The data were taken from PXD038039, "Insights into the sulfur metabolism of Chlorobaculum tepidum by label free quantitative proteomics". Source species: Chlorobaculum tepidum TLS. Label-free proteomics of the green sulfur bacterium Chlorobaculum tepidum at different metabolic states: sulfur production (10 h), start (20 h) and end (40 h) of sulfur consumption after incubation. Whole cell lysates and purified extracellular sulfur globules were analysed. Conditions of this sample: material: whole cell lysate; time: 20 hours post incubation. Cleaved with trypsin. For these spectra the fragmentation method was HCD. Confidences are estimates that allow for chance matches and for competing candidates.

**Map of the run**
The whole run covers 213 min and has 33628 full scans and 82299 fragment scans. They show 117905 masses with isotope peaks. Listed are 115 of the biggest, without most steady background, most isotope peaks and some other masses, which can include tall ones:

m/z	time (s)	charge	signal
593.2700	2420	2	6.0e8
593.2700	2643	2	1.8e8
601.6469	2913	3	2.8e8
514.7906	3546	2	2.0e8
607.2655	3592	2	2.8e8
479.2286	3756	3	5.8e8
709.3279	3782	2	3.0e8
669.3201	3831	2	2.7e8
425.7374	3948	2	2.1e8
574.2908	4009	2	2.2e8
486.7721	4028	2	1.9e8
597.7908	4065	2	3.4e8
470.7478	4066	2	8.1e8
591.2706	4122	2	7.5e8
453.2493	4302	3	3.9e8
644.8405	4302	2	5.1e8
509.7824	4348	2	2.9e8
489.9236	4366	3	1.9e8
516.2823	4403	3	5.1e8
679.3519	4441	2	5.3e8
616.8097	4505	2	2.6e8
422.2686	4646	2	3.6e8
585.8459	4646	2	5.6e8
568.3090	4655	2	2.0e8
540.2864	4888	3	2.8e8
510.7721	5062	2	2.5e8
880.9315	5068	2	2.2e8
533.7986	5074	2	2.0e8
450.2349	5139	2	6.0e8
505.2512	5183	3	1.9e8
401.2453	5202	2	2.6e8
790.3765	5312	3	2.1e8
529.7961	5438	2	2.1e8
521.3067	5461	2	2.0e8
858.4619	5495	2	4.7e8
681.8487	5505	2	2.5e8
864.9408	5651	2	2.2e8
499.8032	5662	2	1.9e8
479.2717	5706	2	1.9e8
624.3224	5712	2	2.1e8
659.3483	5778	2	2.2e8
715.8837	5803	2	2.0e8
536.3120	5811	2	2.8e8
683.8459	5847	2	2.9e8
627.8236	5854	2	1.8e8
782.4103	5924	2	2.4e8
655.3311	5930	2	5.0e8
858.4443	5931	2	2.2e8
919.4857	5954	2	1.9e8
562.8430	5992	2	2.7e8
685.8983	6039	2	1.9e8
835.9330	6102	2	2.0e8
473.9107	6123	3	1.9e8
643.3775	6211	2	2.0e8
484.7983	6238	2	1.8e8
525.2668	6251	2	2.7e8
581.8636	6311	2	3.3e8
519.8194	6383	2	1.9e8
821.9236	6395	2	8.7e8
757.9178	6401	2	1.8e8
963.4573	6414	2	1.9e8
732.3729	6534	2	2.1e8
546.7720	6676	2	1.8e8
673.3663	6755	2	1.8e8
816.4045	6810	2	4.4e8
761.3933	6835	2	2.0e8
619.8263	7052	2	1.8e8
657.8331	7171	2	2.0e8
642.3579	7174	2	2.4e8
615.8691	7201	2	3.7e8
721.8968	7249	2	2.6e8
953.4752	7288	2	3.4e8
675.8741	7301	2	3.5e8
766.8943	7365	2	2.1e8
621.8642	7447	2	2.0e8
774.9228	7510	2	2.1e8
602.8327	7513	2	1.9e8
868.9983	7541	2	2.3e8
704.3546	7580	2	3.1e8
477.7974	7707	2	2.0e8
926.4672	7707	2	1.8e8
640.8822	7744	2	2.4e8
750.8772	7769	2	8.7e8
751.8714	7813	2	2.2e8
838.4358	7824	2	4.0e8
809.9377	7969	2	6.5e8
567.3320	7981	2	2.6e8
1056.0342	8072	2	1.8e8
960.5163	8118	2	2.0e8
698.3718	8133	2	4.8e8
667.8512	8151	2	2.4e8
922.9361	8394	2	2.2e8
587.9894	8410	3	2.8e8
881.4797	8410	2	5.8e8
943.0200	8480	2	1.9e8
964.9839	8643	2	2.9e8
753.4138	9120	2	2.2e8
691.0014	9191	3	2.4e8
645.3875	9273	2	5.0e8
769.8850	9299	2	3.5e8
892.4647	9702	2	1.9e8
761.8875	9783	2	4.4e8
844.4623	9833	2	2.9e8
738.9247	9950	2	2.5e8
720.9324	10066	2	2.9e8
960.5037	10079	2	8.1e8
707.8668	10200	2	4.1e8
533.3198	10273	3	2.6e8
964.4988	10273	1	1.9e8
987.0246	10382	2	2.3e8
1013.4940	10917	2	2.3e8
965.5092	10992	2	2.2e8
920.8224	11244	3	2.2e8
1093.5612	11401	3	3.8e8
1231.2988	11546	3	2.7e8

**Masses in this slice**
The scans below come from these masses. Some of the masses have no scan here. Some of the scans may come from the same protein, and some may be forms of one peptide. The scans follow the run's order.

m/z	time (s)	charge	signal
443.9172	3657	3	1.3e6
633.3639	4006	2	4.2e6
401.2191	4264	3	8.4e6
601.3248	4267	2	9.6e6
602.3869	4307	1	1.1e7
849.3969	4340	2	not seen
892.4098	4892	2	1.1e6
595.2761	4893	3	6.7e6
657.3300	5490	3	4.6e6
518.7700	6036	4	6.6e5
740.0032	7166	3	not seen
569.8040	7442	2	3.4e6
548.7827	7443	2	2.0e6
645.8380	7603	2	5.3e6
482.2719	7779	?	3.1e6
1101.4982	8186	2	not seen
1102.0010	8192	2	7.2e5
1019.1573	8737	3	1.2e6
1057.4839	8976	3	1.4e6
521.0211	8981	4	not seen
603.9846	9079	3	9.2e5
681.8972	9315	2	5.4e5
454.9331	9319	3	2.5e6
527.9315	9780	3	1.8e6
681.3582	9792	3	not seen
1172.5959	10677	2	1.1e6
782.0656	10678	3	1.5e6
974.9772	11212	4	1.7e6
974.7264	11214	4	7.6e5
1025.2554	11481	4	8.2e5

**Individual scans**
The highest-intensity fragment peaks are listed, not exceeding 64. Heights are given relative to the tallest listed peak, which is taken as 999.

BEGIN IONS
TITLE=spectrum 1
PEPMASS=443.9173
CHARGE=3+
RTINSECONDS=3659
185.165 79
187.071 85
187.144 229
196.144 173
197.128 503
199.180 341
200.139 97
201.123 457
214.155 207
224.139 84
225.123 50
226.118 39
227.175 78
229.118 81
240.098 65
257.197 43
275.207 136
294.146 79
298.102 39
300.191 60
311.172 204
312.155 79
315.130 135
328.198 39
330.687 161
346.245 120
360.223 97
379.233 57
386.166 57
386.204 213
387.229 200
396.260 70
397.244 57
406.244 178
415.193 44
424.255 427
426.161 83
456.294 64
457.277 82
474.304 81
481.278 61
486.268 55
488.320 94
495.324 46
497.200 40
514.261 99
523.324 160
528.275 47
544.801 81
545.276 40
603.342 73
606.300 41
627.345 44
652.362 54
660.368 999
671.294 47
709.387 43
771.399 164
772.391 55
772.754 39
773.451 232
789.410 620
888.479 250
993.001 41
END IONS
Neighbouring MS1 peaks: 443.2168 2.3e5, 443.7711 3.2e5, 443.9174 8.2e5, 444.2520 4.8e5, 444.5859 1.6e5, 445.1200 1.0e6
Ion assignments:
y2 +KK	275.207
y3 +A	346.245
y4 +Q	474.304
y5 +E	603.342
y6 +G	660.368
y6^2+	330.687
y7 +E	789.410
y8 +V	888.479
y10^2+ +SL	544.801
y2-H2O	257.197
y4-H2O	456.294
y4-NH3	457.277
y7-H2O	771.399
y7-H2O^2+	386.204
b2-H2O	224.139
b2-NH3	225.123
b3-H2O	311.172
b3-NH3	312.155
b4-H2O	424.255
b5-H2O	523.324
b6-H2O	652.362
b7-H2O	709.387
a2	214.155
int EG	187.071
int AK	200.139
int IS	201.123
int VE	229.118
int SLV	300.191
int GEQ	315.130
int QAK	328.198
int GEQA	386.166
Sequence: QISLVEGEQAKK (prob. 99%)
From: Alpha-amylase family protein (CT0304, Q8KFM2)

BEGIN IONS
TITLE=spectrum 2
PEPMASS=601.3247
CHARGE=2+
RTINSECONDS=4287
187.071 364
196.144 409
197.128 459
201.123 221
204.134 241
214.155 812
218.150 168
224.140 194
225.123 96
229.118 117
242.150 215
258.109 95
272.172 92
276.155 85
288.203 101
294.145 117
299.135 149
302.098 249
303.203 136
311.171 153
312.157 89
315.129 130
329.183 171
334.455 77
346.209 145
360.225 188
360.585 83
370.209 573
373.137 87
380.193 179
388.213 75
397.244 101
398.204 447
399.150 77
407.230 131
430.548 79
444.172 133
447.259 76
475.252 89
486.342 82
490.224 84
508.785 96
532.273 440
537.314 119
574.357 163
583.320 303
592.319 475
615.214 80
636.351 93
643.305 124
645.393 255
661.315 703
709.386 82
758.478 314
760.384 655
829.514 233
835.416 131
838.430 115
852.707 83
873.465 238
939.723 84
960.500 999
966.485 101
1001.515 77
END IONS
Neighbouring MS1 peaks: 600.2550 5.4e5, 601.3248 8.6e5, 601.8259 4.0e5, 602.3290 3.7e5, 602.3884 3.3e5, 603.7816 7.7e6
Compared with scan 1, this peptide measures about 128.10 Da lighter. Shifted by that mass: that scan's y3 to 218.150 (y2 here), y4 to 346.209 (y3 here), y5 to 475.252 (y4 here), y6 to 532.273 (y5 here), y7 to 661.315 (y6 here).
Ion assignments:
y2 +AK	218.150
y3 +Q	346.209
y4 +E	475.252
y5 +G	532.273
y6 +E	661.315
y7 +V	760.384
y8 +L	873.465
y9 +S	960.500
b2 +QI	242.150
b3 +S	329.183
y2-NH3	201.123
y6-H2O	643.305
b2-H2O	224.140
b2-NH3	225.123
b3-H2O	311.171
b3-NH3	312.157
b7-H2O	709.386
b8-H2O	838.430
b9-H2O	966.485
a2	214.155
p-H2O^2+	592.319
int VE	229.118
int EQ	258.109
int GEQ	315.129
Sequence: QISLVEGEQAK (prob. 99%)
From: Alpha-amylase family protein (CT0304, Q8KFM2)
Apparently also in the isolation window: DADAALAGLKEK (2+, m/z 601.32): b2 187.071, y2 276.155, b3 302.098, b4 373.137, b5 444.172, y5 574.357, y6 645.393, y7 758.478, y8 829.514

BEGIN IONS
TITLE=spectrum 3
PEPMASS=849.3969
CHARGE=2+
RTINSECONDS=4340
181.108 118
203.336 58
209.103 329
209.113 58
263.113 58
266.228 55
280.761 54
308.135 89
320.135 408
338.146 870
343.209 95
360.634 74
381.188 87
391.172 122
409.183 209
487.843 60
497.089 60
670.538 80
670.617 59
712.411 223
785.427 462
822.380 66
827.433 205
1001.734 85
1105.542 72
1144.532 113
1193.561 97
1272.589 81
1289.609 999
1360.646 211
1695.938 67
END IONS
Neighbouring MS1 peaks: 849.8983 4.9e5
Ion assignments:
y3 +PAR	343.209
y7	712.411
y8 +D	827.433
y12	1289.609
y13 +A	1360.646
b3 +EAH	338.146
b4 +A	409.183
y12-NH3	1272.589
b3-H2O	320.135
b4-H2O	391.172
a4	381.188
int AH-CO	181.108
int AH	209.103
Sequence: EAHAPSYDDLANAPAR (prob. 90%)
From: Alpha-amylase family protein (CT0304, Q8KFM2)

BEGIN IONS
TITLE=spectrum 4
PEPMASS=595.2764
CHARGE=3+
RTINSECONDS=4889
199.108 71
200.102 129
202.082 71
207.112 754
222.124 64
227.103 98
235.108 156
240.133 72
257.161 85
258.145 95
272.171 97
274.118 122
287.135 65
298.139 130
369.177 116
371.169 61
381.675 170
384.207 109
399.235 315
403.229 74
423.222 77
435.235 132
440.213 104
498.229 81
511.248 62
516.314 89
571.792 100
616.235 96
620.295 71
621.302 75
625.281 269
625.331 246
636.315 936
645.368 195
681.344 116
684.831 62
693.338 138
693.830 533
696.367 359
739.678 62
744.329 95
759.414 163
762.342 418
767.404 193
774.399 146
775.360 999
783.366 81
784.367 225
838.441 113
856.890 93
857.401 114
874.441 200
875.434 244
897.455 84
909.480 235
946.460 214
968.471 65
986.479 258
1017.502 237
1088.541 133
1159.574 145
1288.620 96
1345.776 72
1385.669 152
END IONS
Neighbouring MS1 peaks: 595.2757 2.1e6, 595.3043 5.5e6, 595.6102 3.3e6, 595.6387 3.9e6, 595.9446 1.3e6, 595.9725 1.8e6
Ion assignments:
y3 +VER	403.229
y4 +L	516.314
y6 +EE	774.399
y8 +PD	986.479
y9^2+ +R	571.792
y10^2+ +E	636.315
y11^2+ +D	693.830
y12^2+ +Y	775.360
y13^2+ +Y	856.890
b2 +AY	235.108
y2-NH3	287.135
y8-H2O	968.471
a2	207.112
int DERP	498.229
Sequence: AYYDERPDEELVER (prob. 99%)
From: Alpha-amylase family protein (CT0304, Q8KFM2)
Apparently also in the isolation window: KGAAAPEAAAAIHSDFEK (3+, m/z 595.30): b3 257.161, b5 399.235, y3 423.222, y5 625.281, b7 625.331, b8 696.367, y6 762.342, b9 767.404, b10 838.441, b11 909.480, y8 946.460, y9 1017.502, y10 1088.541, y11 1159.574, y12 1288.620, y13 1385.669

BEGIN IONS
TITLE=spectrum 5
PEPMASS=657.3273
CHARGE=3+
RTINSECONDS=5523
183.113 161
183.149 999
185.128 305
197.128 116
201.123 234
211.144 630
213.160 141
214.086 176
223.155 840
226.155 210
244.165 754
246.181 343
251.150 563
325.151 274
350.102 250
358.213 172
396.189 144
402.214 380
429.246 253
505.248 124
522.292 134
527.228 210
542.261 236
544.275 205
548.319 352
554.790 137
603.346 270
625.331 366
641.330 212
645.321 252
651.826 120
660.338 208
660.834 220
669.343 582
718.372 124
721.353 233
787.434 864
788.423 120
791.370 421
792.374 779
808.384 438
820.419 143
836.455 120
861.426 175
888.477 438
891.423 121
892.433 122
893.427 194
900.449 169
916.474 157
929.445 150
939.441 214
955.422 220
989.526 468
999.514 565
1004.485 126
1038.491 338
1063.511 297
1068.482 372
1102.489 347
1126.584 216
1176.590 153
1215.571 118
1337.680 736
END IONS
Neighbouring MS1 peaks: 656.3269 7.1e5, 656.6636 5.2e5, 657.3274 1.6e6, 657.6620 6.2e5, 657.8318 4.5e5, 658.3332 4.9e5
Ion assignments:
y5	603.346
y6 +D	718.372
y8 +GI	888.477
y9 +T	989.526
y10 +H	1126.584
y12 +PN	1337.680
y12^2+	669.343
y16^2+	893.427
b2 +LA	185.128
y10-H2O^2+	554.790
y12-H2O^2+	660.338
y12-NH3^2+	660.834
y16-CH4SO^2+	861.426
a3	244.165
int SDM(ox)	350.102
Sequence: LASDM(ox)VPNHTGIDSELVR (prob. 90%)
From: Alpha-amylase family protein (CT0304, Q8KFM2)
Apparently also in the isolation window: HIM(ox)EPPAFEVK (2+, m/z 657.33): y2 246.181, b2 251.150, y4 522.292, b4 527.228, y7 787.434, b7 792.374, y8 916.474, b8 939.441, y9 1063.511, b9 1068.482, y10 1176.590

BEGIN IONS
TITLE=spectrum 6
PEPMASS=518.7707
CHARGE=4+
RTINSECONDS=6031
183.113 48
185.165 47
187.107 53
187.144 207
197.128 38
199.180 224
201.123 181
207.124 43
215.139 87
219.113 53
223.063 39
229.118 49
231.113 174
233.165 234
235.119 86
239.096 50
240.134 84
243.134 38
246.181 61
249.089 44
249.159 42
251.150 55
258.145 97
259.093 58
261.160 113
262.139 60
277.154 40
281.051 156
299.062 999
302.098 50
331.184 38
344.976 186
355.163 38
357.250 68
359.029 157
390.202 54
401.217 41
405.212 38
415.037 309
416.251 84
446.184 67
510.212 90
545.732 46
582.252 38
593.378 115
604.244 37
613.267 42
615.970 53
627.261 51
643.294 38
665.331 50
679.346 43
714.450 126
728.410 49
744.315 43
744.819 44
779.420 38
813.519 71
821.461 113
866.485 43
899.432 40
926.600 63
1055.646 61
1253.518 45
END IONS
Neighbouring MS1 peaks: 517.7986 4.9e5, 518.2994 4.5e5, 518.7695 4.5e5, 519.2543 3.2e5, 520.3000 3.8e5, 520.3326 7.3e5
Ion assignments:
y2 +VK	246.181
y5 +PHL	593.378
y16^3+	615.970
a2	199.180
Sequence: LISDHELHGDQAYPHLVK (prob. 25%)
From: Alpha-amylase family protein (CT0304, Q8KFM2), if the peptide is right

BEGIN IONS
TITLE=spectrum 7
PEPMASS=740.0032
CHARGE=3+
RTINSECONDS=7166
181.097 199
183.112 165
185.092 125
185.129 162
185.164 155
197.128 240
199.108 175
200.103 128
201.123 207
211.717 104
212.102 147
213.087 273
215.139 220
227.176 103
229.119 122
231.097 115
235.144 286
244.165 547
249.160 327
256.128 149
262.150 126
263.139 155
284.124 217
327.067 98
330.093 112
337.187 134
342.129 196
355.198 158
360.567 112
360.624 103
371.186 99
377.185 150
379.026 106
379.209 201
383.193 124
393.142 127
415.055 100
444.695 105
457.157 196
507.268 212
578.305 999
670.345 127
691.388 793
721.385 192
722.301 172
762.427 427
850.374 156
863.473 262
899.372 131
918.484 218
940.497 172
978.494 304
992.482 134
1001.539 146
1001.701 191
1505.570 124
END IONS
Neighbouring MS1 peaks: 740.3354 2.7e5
Ion assignments:
y3 +FGR	379.209
y4 +Q	507.268
y5 +A	578.305
y6 +I	691.388
y7 +A	762.427
y8 +T	863.473
y9 +D	978.494
b2 +YV	263.139
b3 +N	377.185
b7	899.372
a2	235.144
int PDE	342.129
int PDED	457.157
Sequence: YVNFM(ox)NNPDEDTAIAQFGR (prob. 99%)
From: Alpha-amylase family protein (CT0304, Q8KFM2)

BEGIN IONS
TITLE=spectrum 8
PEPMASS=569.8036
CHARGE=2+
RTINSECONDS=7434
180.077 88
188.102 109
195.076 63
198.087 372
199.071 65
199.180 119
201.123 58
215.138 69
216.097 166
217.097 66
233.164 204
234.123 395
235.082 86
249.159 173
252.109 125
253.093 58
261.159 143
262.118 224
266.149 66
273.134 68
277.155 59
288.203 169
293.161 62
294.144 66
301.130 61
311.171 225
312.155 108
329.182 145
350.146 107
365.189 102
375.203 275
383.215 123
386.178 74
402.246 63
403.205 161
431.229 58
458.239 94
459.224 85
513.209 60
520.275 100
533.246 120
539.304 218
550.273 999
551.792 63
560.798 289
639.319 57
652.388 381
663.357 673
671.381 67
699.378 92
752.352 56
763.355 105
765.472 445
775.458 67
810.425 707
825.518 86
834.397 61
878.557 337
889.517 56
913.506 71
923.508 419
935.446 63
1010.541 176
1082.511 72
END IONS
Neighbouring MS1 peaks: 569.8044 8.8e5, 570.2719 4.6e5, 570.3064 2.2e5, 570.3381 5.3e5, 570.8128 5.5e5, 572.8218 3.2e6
Ion assignments:
y3 +NNR	403.205
y4 +F	550.273
y5 +I	663.357
y6 +F	810.425
y7 +L	923.508
y8 +S	1010.541
b2 +QS	216.097
b3 +L	329.182
y3-NH3	386.178
y4-NH3	533.246
b2-H2O	198.087
b2-NH3	199.071
b3-H2O	311.171
b3-NH3	312.155
b4-H2O	458.239
b4-NH3	459.224
a2	188.102
p-H2O^2+	560.798
int SL	201.123
int LF-CO	233.164
int FN-CO	234.123
int LF	261.159
int FN	262.118
int IFN	375.203
Sequence: QSLFIFNNR (prob. 99%)
From: Alpha-amylase family protein (CT0304, Q8KFM2)

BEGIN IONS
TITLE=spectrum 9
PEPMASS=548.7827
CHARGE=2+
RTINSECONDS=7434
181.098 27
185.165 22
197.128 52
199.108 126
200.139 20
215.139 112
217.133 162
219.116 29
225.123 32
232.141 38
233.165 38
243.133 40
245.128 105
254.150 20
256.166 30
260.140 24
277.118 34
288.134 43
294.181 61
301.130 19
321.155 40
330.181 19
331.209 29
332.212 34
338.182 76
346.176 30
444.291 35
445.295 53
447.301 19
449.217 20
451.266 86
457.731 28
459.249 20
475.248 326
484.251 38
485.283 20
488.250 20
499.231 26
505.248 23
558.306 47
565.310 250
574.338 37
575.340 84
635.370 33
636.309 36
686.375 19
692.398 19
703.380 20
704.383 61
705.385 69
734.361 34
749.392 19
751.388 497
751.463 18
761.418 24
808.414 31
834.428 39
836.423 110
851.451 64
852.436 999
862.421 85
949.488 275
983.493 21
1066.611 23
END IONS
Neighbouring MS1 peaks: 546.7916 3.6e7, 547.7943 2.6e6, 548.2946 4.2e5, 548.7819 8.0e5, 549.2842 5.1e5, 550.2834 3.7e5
Ion assignments:
y2 +YR	338.182
y3 +I	451.266
y4 +N	565.310
y5 +W	751.388
y6 +T	852.436
y7 +P	949.488
y7^2+	475.248
b2 +FP	245.128
b3 +T	346.176
y2-NH3	321.155
y5-NH3	734.361
y6-H2O	834.428
a2	217.133
int PT-H2O	181.098
int PT	199.108
int TW-CO	260.140
int TW	288.134
int WN	301.130
int PTWN	499.231
Sequence: FPTWNIYR (prob. 99%)
From: Alpha-amylase family protein (CT0304, Q8KFM2)

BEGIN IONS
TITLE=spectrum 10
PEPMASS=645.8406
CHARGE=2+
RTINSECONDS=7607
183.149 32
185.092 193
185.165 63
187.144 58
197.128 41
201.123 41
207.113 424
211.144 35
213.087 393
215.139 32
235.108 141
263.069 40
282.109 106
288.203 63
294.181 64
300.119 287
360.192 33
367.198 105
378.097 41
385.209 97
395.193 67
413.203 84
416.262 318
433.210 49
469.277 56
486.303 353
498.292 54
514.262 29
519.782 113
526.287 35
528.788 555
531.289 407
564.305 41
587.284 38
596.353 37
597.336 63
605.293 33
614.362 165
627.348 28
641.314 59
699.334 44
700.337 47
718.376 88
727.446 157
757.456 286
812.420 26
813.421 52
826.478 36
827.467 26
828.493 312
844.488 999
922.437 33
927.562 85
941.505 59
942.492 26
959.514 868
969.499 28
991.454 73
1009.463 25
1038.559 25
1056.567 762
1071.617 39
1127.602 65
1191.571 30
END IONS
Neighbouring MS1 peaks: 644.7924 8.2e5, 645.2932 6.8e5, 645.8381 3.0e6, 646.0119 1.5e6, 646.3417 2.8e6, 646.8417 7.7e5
Ion assignments:
y2 +LR	288.203
y3 +Q	416.262
y4 +D	531.289
y6 +LL	757.456
y7 +S	844.488
y8 +D	959.514
y9 +P	1056.567
y9^2+	528.788
y10 +A	1127.602
y10^2+	564.305
b2 +YA	235.108
y4-NH3	514.262
y5-NH3	627.348
y7-H2O	826.478
y7-NH3	827.467
y8-H2O	941.505
y8-NH3	942.492
y9-H2O	1038.559
y9-H2O^2+	519.782
a2	207.113
int PD-CO	185.092
int SL	201.123
int PD	213.087
int PDS-H2O	282.109
int PDS	300.119
int PDSL	413.203
int PDSLL	526.287
int PDSLLD	641.314
Sequence: YAPDSLLDQLR (prob. 99%)
From: Alpha-amylase family protein (CT0304, Q8KFM2)

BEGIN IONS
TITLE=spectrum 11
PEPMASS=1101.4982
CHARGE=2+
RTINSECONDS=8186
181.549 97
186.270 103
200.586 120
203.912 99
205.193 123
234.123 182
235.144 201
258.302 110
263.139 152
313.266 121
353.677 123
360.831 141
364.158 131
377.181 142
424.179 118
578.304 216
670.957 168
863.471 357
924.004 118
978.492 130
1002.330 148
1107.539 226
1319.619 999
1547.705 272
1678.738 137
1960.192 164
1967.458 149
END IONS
Relative to scan 7, the neutral mass is about 16.01 Da lighter. The peaks in common include scan 7's b2, b3, y5, y8 and y9.
Ion assignments:
y5	578.304
y8 +TAI	863.471
y9 +D	978.492
y10 +E	1107.539
y12 +PD	1319.619
y14 +NN	1547.705
y15 +M	1678.738
b2 +YV	263.139
b3 +N	377.181
a2	235.144
Sequence: YVNFMNNPDEDTAIAQFGR (prob. 99%)
From: Alpha-amylase family protein (CT0304, Q8KFM2)

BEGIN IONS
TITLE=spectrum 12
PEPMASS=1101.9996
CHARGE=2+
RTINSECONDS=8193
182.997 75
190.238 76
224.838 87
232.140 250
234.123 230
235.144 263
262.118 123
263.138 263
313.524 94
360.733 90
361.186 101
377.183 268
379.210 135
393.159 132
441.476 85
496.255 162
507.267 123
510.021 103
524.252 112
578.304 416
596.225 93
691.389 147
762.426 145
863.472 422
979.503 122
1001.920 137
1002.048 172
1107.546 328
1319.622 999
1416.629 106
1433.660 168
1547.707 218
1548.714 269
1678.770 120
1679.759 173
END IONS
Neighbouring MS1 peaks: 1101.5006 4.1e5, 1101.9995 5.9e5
Ion assignments:
y2 +GR	232.140
y3 +F	379.210
y4 +Q	507.267
y5 +A	578.304
y6 +I	691.389
y7 +A	762.426
y8 +T	863.472
y10 +ED	1107.546
y12 +PD	1319.622
y13 +N	1433.660
y14 +N	1547.707
b2 +YV	263.138
b3 +N	377.183
b4 +F	524.252
y13-NH3	1416.629
a2	235.144
a4	496.255
int NF-CO	234.123
int NF	262.118
int VNF	361.186
int NFM	393.159
y14 isotope	1548.714
Sequence: YVNFMNNPDEDTAIAQFGR selected as M+1 (prob. 99%)
From: Alpha-amylase family protein (CT0304, Q8KFM2)

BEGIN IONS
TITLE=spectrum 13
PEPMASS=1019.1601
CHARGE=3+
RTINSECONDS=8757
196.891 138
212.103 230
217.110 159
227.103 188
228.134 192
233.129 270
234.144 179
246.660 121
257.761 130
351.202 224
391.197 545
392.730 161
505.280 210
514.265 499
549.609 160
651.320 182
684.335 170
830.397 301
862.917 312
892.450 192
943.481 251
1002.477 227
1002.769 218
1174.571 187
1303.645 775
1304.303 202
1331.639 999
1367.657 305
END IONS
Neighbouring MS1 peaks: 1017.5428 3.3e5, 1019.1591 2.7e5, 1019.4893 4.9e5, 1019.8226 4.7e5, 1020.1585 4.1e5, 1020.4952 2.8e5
Ion assignments:
y2 +SK	234.144
y8	892.450
y12	1367.657
y12^2+	684.335
y15^2+ +PPY	862.917
b6	830.397
b7 +L	943.481
b11	1331.639
a11	1303.645
Sequence: NRPEWFLSTAEPPYPNYTYNGPNLSK (prob. 60%)
From: Alpha-amylase family protein (CT0304, Q8KFM2), if the peptide is right

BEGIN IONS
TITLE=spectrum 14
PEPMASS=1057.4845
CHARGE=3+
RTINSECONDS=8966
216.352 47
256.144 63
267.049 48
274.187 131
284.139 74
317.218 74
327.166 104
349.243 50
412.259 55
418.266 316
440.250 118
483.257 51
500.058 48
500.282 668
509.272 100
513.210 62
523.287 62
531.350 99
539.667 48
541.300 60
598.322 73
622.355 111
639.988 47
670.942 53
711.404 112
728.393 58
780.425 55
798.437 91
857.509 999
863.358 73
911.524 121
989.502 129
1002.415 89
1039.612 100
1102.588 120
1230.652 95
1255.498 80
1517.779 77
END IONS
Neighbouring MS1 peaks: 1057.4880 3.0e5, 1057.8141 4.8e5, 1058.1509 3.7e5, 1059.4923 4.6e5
Ion assignments:
y2 +VR	274.187
y4 +PE	500.282
y6 +LD	728.393
y8 +NF	989.502
y9 +L	1102.588
y10 +Q	1230.652
b7	863.358
b11	1255.498
y4-NH3	483.257
int PWND	513.210
Sequence: YIYHGNDGTSM(ox)PWNDTAQLNFLDPEVR selected as M+1 (prob. 85%)
From: Alpha-amylase family protein (CT0304, Q8KFM2)

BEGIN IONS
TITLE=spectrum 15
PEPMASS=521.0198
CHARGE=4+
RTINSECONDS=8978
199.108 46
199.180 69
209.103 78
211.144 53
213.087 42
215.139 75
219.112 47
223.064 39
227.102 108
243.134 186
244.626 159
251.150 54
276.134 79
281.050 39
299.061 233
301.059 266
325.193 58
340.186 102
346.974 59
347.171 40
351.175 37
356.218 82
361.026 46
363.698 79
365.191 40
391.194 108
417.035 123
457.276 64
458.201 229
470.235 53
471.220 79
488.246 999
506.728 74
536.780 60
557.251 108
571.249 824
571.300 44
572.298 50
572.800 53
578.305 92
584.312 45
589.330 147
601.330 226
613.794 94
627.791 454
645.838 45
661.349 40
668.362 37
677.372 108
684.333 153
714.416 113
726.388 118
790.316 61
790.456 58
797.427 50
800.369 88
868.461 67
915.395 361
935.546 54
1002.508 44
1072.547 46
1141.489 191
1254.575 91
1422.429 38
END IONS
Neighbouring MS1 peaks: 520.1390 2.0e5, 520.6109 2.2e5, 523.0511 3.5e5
Ion assignments:
y3 +TDR	391.194
y4 +P	488.246
y4^2+	244.626
y5 +L	601.330
y6 +L	714.416
b6	800.369
b7 +D	915.395
b7^2+	458.201
b8^2+ +P	506.728
b9 +E	1141.489
b9^2+	571.249
b10 +L	1254.575
b10^2+	627.791
b11^2+ +L	684.333
y4-H2O	470.235
y4-NH3	471.220
int PT	199.108
int LP	211.144
int DP	213.087
int EL-CO	215.139
int PE	227.102
int EL	243.134
int HL	251.150
int PEL	340.186
int ELL	356.218
Sequence: DRYHLDDPELLLLPTDR (prob. 99%)
From: Alpha-amylase family protein (CT0304, Q8KFM2)

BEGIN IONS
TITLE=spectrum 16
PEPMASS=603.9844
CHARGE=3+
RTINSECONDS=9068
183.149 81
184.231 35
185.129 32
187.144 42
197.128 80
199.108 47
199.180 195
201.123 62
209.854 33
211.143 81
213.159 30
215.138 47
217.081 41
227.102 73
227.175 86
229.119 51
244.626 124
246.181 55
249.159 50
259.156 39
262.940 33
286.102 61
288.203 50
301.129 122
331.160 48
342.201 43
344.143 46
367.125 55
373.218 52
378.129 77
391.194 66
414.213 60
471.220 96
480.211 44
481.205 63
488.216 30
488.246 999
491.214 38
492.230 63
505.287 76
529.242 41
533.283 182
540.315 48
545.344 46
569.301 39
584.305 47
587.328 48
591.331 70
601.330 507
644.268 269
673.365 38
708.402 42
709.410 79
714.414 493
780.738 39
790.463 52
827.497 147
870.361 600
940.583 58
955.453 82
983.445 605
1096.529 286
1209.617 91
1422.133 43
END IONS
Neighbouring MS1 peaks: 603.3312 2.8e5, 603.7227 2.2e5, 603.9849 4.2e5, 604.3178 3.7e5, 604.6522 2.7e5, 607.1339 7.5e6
Against scan 15, this peptide measures about 271.12 Da lighter. The peaks in common include that scan's y3, y4, y4^2+, y5 and y6. Shifted by that mass, divided by the ion's charge: scan 15's b6 to 529.242 (b4 here), b7 to 644.268 (b5 here), b9 to 870.361 (b7 here), b10 to 983.445 (b8 here), b10^2+ to 492.230 (b8^2+ here).
Ion assignments:
y3 +TDR	391.194
y4 +P	488.246
y4^2+	244.626
y5 +L	601.330
y6 +L	714.414
y7 +L	827.497
y8 +L	940.583
b2 +YH	301.129
b3 +L	414.213
b4 +D	529.242
b5 +D	644.268
b7 +PE	870.361
b8 +L	983.445
b8^2+	492.230
b9 +L	1096.529
b10 +L	1209.617
y4-NH3	471.220
y5-NH3	584.305
a8	955.453
int LP-CO	183.149
int PT	199.108
int LL-CO	199.180
int LD-CO	201.123
int LP	211.143
int TD	217.081
int PE	227.102
int LL	227.175
int LD	229.119
int LDD	344.143
int HLDD	481.205
Sequence: YHLDDPELLLLPTDR (prob. 99%)
From: Alpha-amylase family protein (CT0304, Q8KFM2)

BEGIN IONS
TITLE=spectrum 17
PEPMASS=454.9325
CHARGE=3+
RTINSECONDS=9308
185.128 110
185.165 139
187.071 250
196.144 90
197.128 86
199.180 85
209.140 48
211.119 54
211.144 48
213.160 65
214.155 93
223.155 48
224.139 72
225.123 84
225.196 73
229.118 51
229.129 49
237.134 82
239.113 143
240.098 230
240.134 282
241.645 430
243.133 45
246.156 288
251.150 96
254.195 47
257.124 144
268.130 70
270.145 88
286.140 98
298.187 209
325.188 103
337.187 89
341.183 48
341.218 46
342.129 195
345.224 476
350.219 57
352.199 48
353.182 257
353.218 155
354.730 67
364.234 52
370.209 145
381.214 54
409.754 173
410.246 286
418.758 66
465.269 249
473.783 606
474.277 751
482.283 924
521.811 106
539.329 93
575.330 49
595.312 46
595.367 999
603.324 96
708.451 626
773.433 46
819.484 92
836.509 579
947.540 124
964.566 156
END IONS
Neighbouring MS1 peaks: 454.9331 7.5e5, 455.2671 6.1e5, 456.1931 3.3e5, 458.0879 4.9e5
Ion assignments:
y2 +AR	246.156
y3 +V	345.224
y4 +H	482.283
y4^2+	241.645
y5 +L	595.367
y5^2+	298.187
y6 +I	708.451
y6^2+	354.730
y7 +Q	836.509
y7^2+	418.758
y8 +Q	964.566
y9^2+ +I	539.329
b2 +EG	187.071
b3 +V	286.140
y2-NH3	229.129
y7-NH3	819.484
y7-NH3^2+	410.246
y8-NH3	947.540
y8-NH3^2+	474.277
b3-H2O	268.130
b4-H2O	381.214
int VI-CO	185.165
int HV-CO	209.140
int VI	213.160
int LH-CO	223.155
int HV	237.134
int LH	251.150
int QQ	257.124
int VIQ	341.218
int LHV	350.219
int ILH	364.234
int IQQ	370.209
Sequence: EGVIQQILHVAR (prob. 99%)
From: Alpha-amylase family protein (CT0304, Q8KFM2)

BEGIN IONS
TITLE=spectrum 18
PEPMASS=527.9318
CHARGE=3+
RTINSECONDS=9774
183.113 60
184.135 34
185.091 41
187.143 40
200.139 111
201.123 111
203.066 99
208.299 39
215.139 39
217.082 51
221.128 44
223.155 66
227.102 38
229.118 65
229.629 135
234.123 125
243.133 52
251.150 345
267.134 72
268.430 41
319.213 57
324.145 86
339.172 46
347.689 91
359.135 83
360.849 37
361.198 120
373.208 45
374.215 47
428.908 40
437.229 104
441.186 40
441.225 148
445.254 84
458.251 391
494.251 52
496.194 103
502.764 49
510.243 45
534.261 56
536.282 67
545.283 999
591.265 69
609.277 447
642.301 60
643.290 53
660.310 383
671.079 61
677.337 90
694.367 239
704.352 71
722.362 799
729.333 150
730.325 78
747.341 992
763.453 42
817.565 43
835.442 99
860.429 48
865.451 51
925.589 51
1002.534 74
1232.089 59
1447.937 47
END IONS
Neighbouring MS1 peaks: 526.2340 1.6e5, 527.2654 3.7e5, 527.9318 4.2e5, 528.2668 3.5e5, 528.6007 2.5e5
Ion assignments:
y2 +WR	361.198
y3 +P	458.251
y3^2+	229.629
y4 +S	545.283
y5 +D	660.310
y6 +S	747.341
y7 +L	860.429
b2 +LH	251.150
b3 +W	437.229
b4 +G	494.251
b5 +D	609.277
b6 +L	722.362
b7 +L	835.442
y3-NH3	441.225
y5-H2O	642.301
y6-H2O	729.333
b5-H2O	591.265
a2	223.155
a6	694.367
int LS-H2O	183.113
int SP	185.091
int LS	201.123
int SD	203.066
int DL	229.118
int HW	324.145
int WGD	359.135
int HWGD	496.194
Sequence: LHWGDLLSDSPWR (prob. 99%)
From: Alpha-amylase family protein (CT0304, Q8KFM2)

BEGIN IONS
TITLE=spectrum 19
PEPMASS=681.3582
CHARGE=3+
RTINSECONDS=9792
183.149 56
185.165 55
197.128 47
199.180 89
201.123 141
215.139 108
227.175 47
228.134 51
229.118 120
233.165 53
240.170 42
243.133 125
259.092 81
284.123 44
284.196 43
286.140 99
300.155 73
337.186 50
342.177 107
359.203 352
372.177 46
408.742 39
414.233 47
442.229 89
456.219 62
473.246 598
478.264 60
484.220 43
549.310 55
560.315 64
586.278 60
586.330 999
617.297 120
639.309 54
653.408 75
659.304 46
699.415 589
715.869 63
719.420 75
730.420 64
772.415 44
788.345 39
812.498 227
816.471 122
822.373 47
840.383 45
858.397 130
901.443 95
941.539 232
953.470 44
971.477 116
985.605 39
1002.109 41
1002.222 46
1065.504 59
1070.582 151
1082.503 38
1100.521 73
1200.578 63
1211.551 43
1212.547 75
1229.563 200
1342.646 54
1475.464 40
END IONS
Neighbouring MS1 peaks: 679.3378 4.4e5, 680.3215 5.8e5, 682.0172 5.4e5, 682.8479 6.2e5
Ion assignments:
y3 +PSR	359.203
y4 +N	473.246
y5 +L	586.330
y6 +L	699.415
y7 +L	812.498
y8 +E	941.539
y9 +E	1070.582
b5	442.229
b7 +GS	586.278
b10 +ASN	858.397
b11 +L	971.477
b12 +E	1100.521
b13 +E	1229.563
b14 +L	1342.646
y3-NH3	342.177
y4-NH3	456.219
b8-H2O	639.309
b10-H2O	840.383
b11-H2O	953.470
b12-H2O	1082.503
b13-H2O	1211.551
b13-NH3	1212.547
a5	414.233
int LL-CO	199.180
int LE-CO	215.139
int LL	227.175
int NL	228.134
int LE	243.133
int EE	259.092
int LEE	372.177
Sequence: SSGPIGSASNLEELLLNPSR selected as M+1 (prob. 99%)
From: Alpha-amylase family protein (CT0304, Q8KFM2)

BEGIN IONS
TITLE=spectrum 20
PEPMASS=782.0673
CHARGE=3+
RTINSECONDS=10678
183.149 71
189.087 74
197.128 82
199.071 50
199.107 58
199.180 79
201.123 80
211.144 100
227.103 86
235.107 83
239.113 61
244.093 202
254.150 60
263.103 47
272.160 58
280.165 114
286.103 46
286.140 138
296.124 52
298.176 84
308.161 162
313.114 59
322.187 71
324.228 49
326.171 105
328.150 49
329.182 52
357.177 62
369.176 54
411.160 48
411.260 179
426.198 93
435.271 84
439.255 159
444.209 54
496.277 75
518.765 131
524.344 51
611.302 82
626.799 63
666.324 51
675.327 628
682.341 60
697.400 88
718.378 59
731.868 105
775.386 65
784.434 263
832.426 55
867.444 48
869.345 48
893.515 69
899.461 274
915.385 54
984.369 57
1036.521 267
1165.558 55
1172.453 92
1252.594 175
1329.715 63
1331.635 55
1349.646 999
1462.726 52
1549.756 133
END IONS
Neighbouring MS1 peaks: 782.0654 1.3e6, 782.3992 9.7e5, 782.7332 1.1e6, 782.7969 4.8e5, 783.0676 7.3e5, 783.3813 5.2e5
Ion assignments:
y2 +FR	322.187
y3 +I	435.271
y5 +YV	697.400
y6 +S	784.434
y7 +D	899.461
y8 +H	1036.521
y8^2+	518.765
y9 +E	1165.558
y10 +S	1252.594
y10^2+	626.799
y11 +P	1349.646
y11^2+	675.327
y12 +L	1462.726
y12^2+	731.868
y13 +S	1549.756
y13^2+	775.386
y15^2+ +AL	867.444
b3 +(pyro)-QTL	326.171
b4 +L	439.255
b5 +G	496.277
b6 +D	611.302
b7 +A	682.341
y11-H2O	1331.635
y11-H2O^2+	666.324
b3-H2O	308.161
a3	298.176
a4	411.260
int LP-CO	183.149
int LS	201.123
int LP	211.144
int GDA	244.093
int ALS-H2O	254.150
int ALS	272.160
int LGD	286.140
int LGDA	357.177
Sequence: (pyro)-QTLLGDALSLPSEHDSYVIFR (prob. 99%)
From: Alpha-amylase family protein (CT0304, Q8KFM2)

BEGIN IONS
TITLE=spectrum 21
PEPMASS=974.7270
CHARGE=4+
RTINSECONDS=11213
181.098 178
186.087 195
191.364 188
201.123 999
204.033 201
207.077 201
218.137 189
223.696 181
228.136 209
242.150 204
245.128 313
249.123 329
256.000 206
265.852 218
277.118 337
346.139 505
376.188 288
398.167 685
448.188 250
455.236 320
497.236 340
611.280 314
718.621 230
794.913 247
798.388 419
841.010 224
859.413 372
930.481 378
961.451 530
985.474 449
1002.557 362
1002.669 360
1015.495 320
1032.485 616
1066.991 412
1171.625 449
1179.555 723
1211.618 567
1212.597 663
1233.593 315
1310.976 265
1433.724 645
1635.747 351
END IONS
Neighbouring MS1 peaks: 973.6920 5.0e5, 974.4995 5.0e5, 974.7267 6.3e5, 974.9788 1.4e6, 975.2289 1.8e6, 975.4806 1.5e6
Ion assignments:
y4	455.236
y7 +TNQ	798.388
y8 +Y	961.451
y9 +A	1032.485
y10 +F	1179.555
y14	1635.747
b2 +SL	201.123
b9	930.481
b11 +QL	1171.625
b13 +FD	1433.724
int AGV	228.136
int LFD	376.188
int PDGQ	398.167
int PDGQV	497.236
int PDGQVN	611.280
Sequence: SLFAGVAHFQLFDLFAPDGQVNENVFAYTNQHNGK (prob. 90%)
From: Alpha-amylase family protein (CT0304, Q8KFM2)

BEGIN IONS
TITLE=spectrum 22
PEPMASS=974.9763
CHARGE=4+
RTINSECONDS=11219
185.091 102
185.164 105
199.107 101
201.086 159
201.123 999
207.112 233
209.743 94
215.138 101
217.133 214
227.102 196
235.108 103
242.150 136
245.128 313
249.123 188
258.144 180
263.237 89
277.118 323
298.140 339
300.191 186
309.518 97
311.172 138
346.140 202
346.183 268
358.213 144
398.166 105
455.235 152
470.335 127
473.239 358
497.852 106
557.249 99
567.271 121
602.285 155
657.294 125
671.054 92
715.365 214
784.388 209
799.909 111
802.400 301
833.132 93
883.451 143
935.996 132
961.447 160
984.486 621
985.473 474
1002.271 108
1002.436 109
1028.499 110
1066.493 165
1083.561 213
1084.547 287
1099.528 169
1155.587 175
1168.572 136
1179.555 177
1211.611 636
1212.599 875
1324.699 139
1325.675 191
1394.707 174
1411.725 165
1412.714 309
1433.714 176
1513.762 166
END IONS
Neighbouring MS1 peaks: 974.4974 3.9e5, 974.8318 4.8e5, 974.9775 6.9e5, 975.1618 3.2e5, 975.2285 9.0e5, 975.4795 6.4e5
Ion assignments:
y4	455.235
y8	961.447
y10 +FA	1179.555
y19^2+	1066.493
b2 +SL	201.123
b13	1433.714
Sequence: SLFAGVAHFQLFDLFAPDGQVNENVFAYTNQHNGK selected as M+1 (prob. 60%)
From: Alpha-amylase family protein (CT0304, Q8KFM2), if the peptide is right

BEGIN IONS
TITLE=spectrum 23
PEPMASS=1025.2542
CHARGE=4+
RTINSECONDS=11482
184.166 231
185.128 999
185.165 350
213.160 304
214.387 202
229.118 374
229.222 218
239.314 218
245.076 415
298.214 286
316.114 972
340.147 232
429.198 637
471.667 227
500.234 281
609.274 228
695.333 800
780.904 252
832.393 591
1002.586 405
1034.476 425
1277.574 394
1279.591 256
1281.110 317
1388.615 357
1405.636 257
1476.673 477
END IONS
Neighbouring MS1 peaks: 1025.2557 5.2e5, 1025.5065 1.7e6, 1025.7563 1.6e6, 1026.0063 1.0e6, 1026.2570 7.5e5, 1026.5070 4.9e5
Ion assignments:
y7	695.333
y8 +H	832.393
y10 +TT	1034.476
y12 +DQ	1277.574
y13 +Q	1405.636
y14 +A	1476.673
b2 +AL	185.128
b3 +L	298.214
y13-NH3	1388.615
int IV-CO	185.165
int IV	213.160
int LD	229.118
int DE	245.076
int DEA	316.114
int LDEA	429.198
Sequence: ALLDEAIVLIEDEDRYLFFENLAQDQTTHGGTFGEK (prob. 60%)
From: Alpha-amylase family protein (CT0304, Q8KFM2), if the peptide is right

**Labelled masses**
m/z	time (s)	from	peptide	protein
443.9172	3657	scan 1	QISLVEGEQAKK	Alpha-amylase family protein (Q8KFM2)
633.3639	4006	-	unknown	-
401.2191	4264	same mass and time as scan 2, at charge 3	QISLVEGEQAK	Alpha-amylase family protein (Q8KFM2)
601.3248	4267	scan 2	QISLVEGEQAK	Alpha-amylase family protein (Q8KFM2)
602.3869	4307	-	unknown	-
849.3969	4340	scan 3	EAHAPSYDDLANAPAR	Alpha-amylase family protein (Q8KFM2)
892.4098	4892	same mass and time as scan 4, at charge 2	AYYDERPDEELVER	Alpha-amylase family protein (Q8KFM2)
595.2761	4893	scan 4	AYYDERPDEELVER	Alpha-amylase family protein (Q8KFM2)
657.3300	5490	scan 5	LASDM(ox)VPNHTGIDSELVR	Alpha-amylase family protein (Q8KFM2)
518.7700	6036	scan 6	LISDHELHGDQAYPHLVK (only a guess)	Alpha-amylase family protein (Q8KFM2), if the peptide is right
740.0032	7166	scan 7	YVNFM(ox)NNPDEDTAIAQFGR	Alpha-amylase family protein (Q8KFM2)
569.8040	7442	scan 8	QSLFIFNNR	Alpha-amylase family protein (Q8KFM2)
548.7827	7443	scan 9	FPTWNIYR	Alpha-amylase family protein (Q8KFM2)
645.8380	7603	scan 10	YAPDSLLDQLR	Alpha-amylase family protein (Q8KFM2)
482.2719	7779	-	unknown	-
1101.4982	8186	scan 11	YVNFMNNPDEDTAIAQFGR	Alpha-amylase family protein (Q8KFM2)
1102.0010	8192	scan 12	YVNFMNNPDEDTAIAQFGR selected as M+1	Alpha-amylase family protein (Q8KFM2)
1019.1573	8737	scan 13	NRPEWFLSTAEPPYPNYTYNGPNLSK (uncertain)	Alpha-amylase family protein (Q8KFM2), if the peptide is right
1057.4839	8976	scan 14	YIYHGNDGTSM(ox)PWNDTAQLNFLDPEVR selected as M+1	Alpha-amylase family protein (Q8KFM2)
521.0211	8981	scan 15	DRYHLDDPELLLLPTDR	Alpha-amylase family protein (Q8KFM2)
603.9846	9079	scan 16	YHLDDPELLLLPTDR	Alpha-amylase family protein (Q8KFM2)
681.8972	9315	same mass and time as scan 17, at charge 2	EGVIQQILHVAR	Alpha-amylase family protein (Q8KFM2)
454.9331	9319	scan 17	EGVIQQILHVAR	Alpha-amylase family protein (Q8KFM2)
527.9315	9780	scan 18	LHWGDLLSDSPWR	Alpha-amylase family protein (Q8KFM2)
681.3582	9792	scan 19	SSGPIGSASNLEELLLNPSR selected as M+1	Alpha-amylase family protein (Q8KFM2)
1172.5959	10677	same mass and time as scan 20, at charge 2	(pyro)-QTLLGDALSLPSEHDSYVIFR	Alpha-amylase family protein (Q8KFM2)
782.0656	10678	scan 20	(pyro)-QTLLGDALSLPSEHDSYVIFR	Alpha-amylase family protein (Q8KFM2)
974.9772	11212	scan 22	SLFAGVAHFQLFDLFAPDGQVNENVFAYTNQHNGK selected as M+1 (uncertain)	Alpha-amylase family protein (Q8KFM2), if the peptide is right
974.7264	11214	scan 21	SLFAGVAHFQLFDLFAPDGQVNENVFAYTNQHNGK	Alpha-amylase family protein (Q8KFM2)
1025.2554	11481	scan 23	ALLDEAIVLIEDEDRYLFFENLAQDQTTHGGTFGEK (uncertain)	Alpha-amylase family protein (Q8KFM2), if the peptide is right

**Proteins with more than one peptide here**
- Scans 1, 2, 3, 4, 5, 7, 8, 9, 10, 11, 12, 14, 15, 16, 17, 18, 19, 20 and 21: 17 peptides of Alpha-amylase family protein (CT0304, Q8KFM2). These scans cover residues 21-37, 54-65, 119-126, 191-221, 225-237, 274-289, 404-421, 481-519, 645-663, 702-715, 728-771 and 793-813 of its 1156 residues. Scans 6, 13, 22 and 23 may belong here too.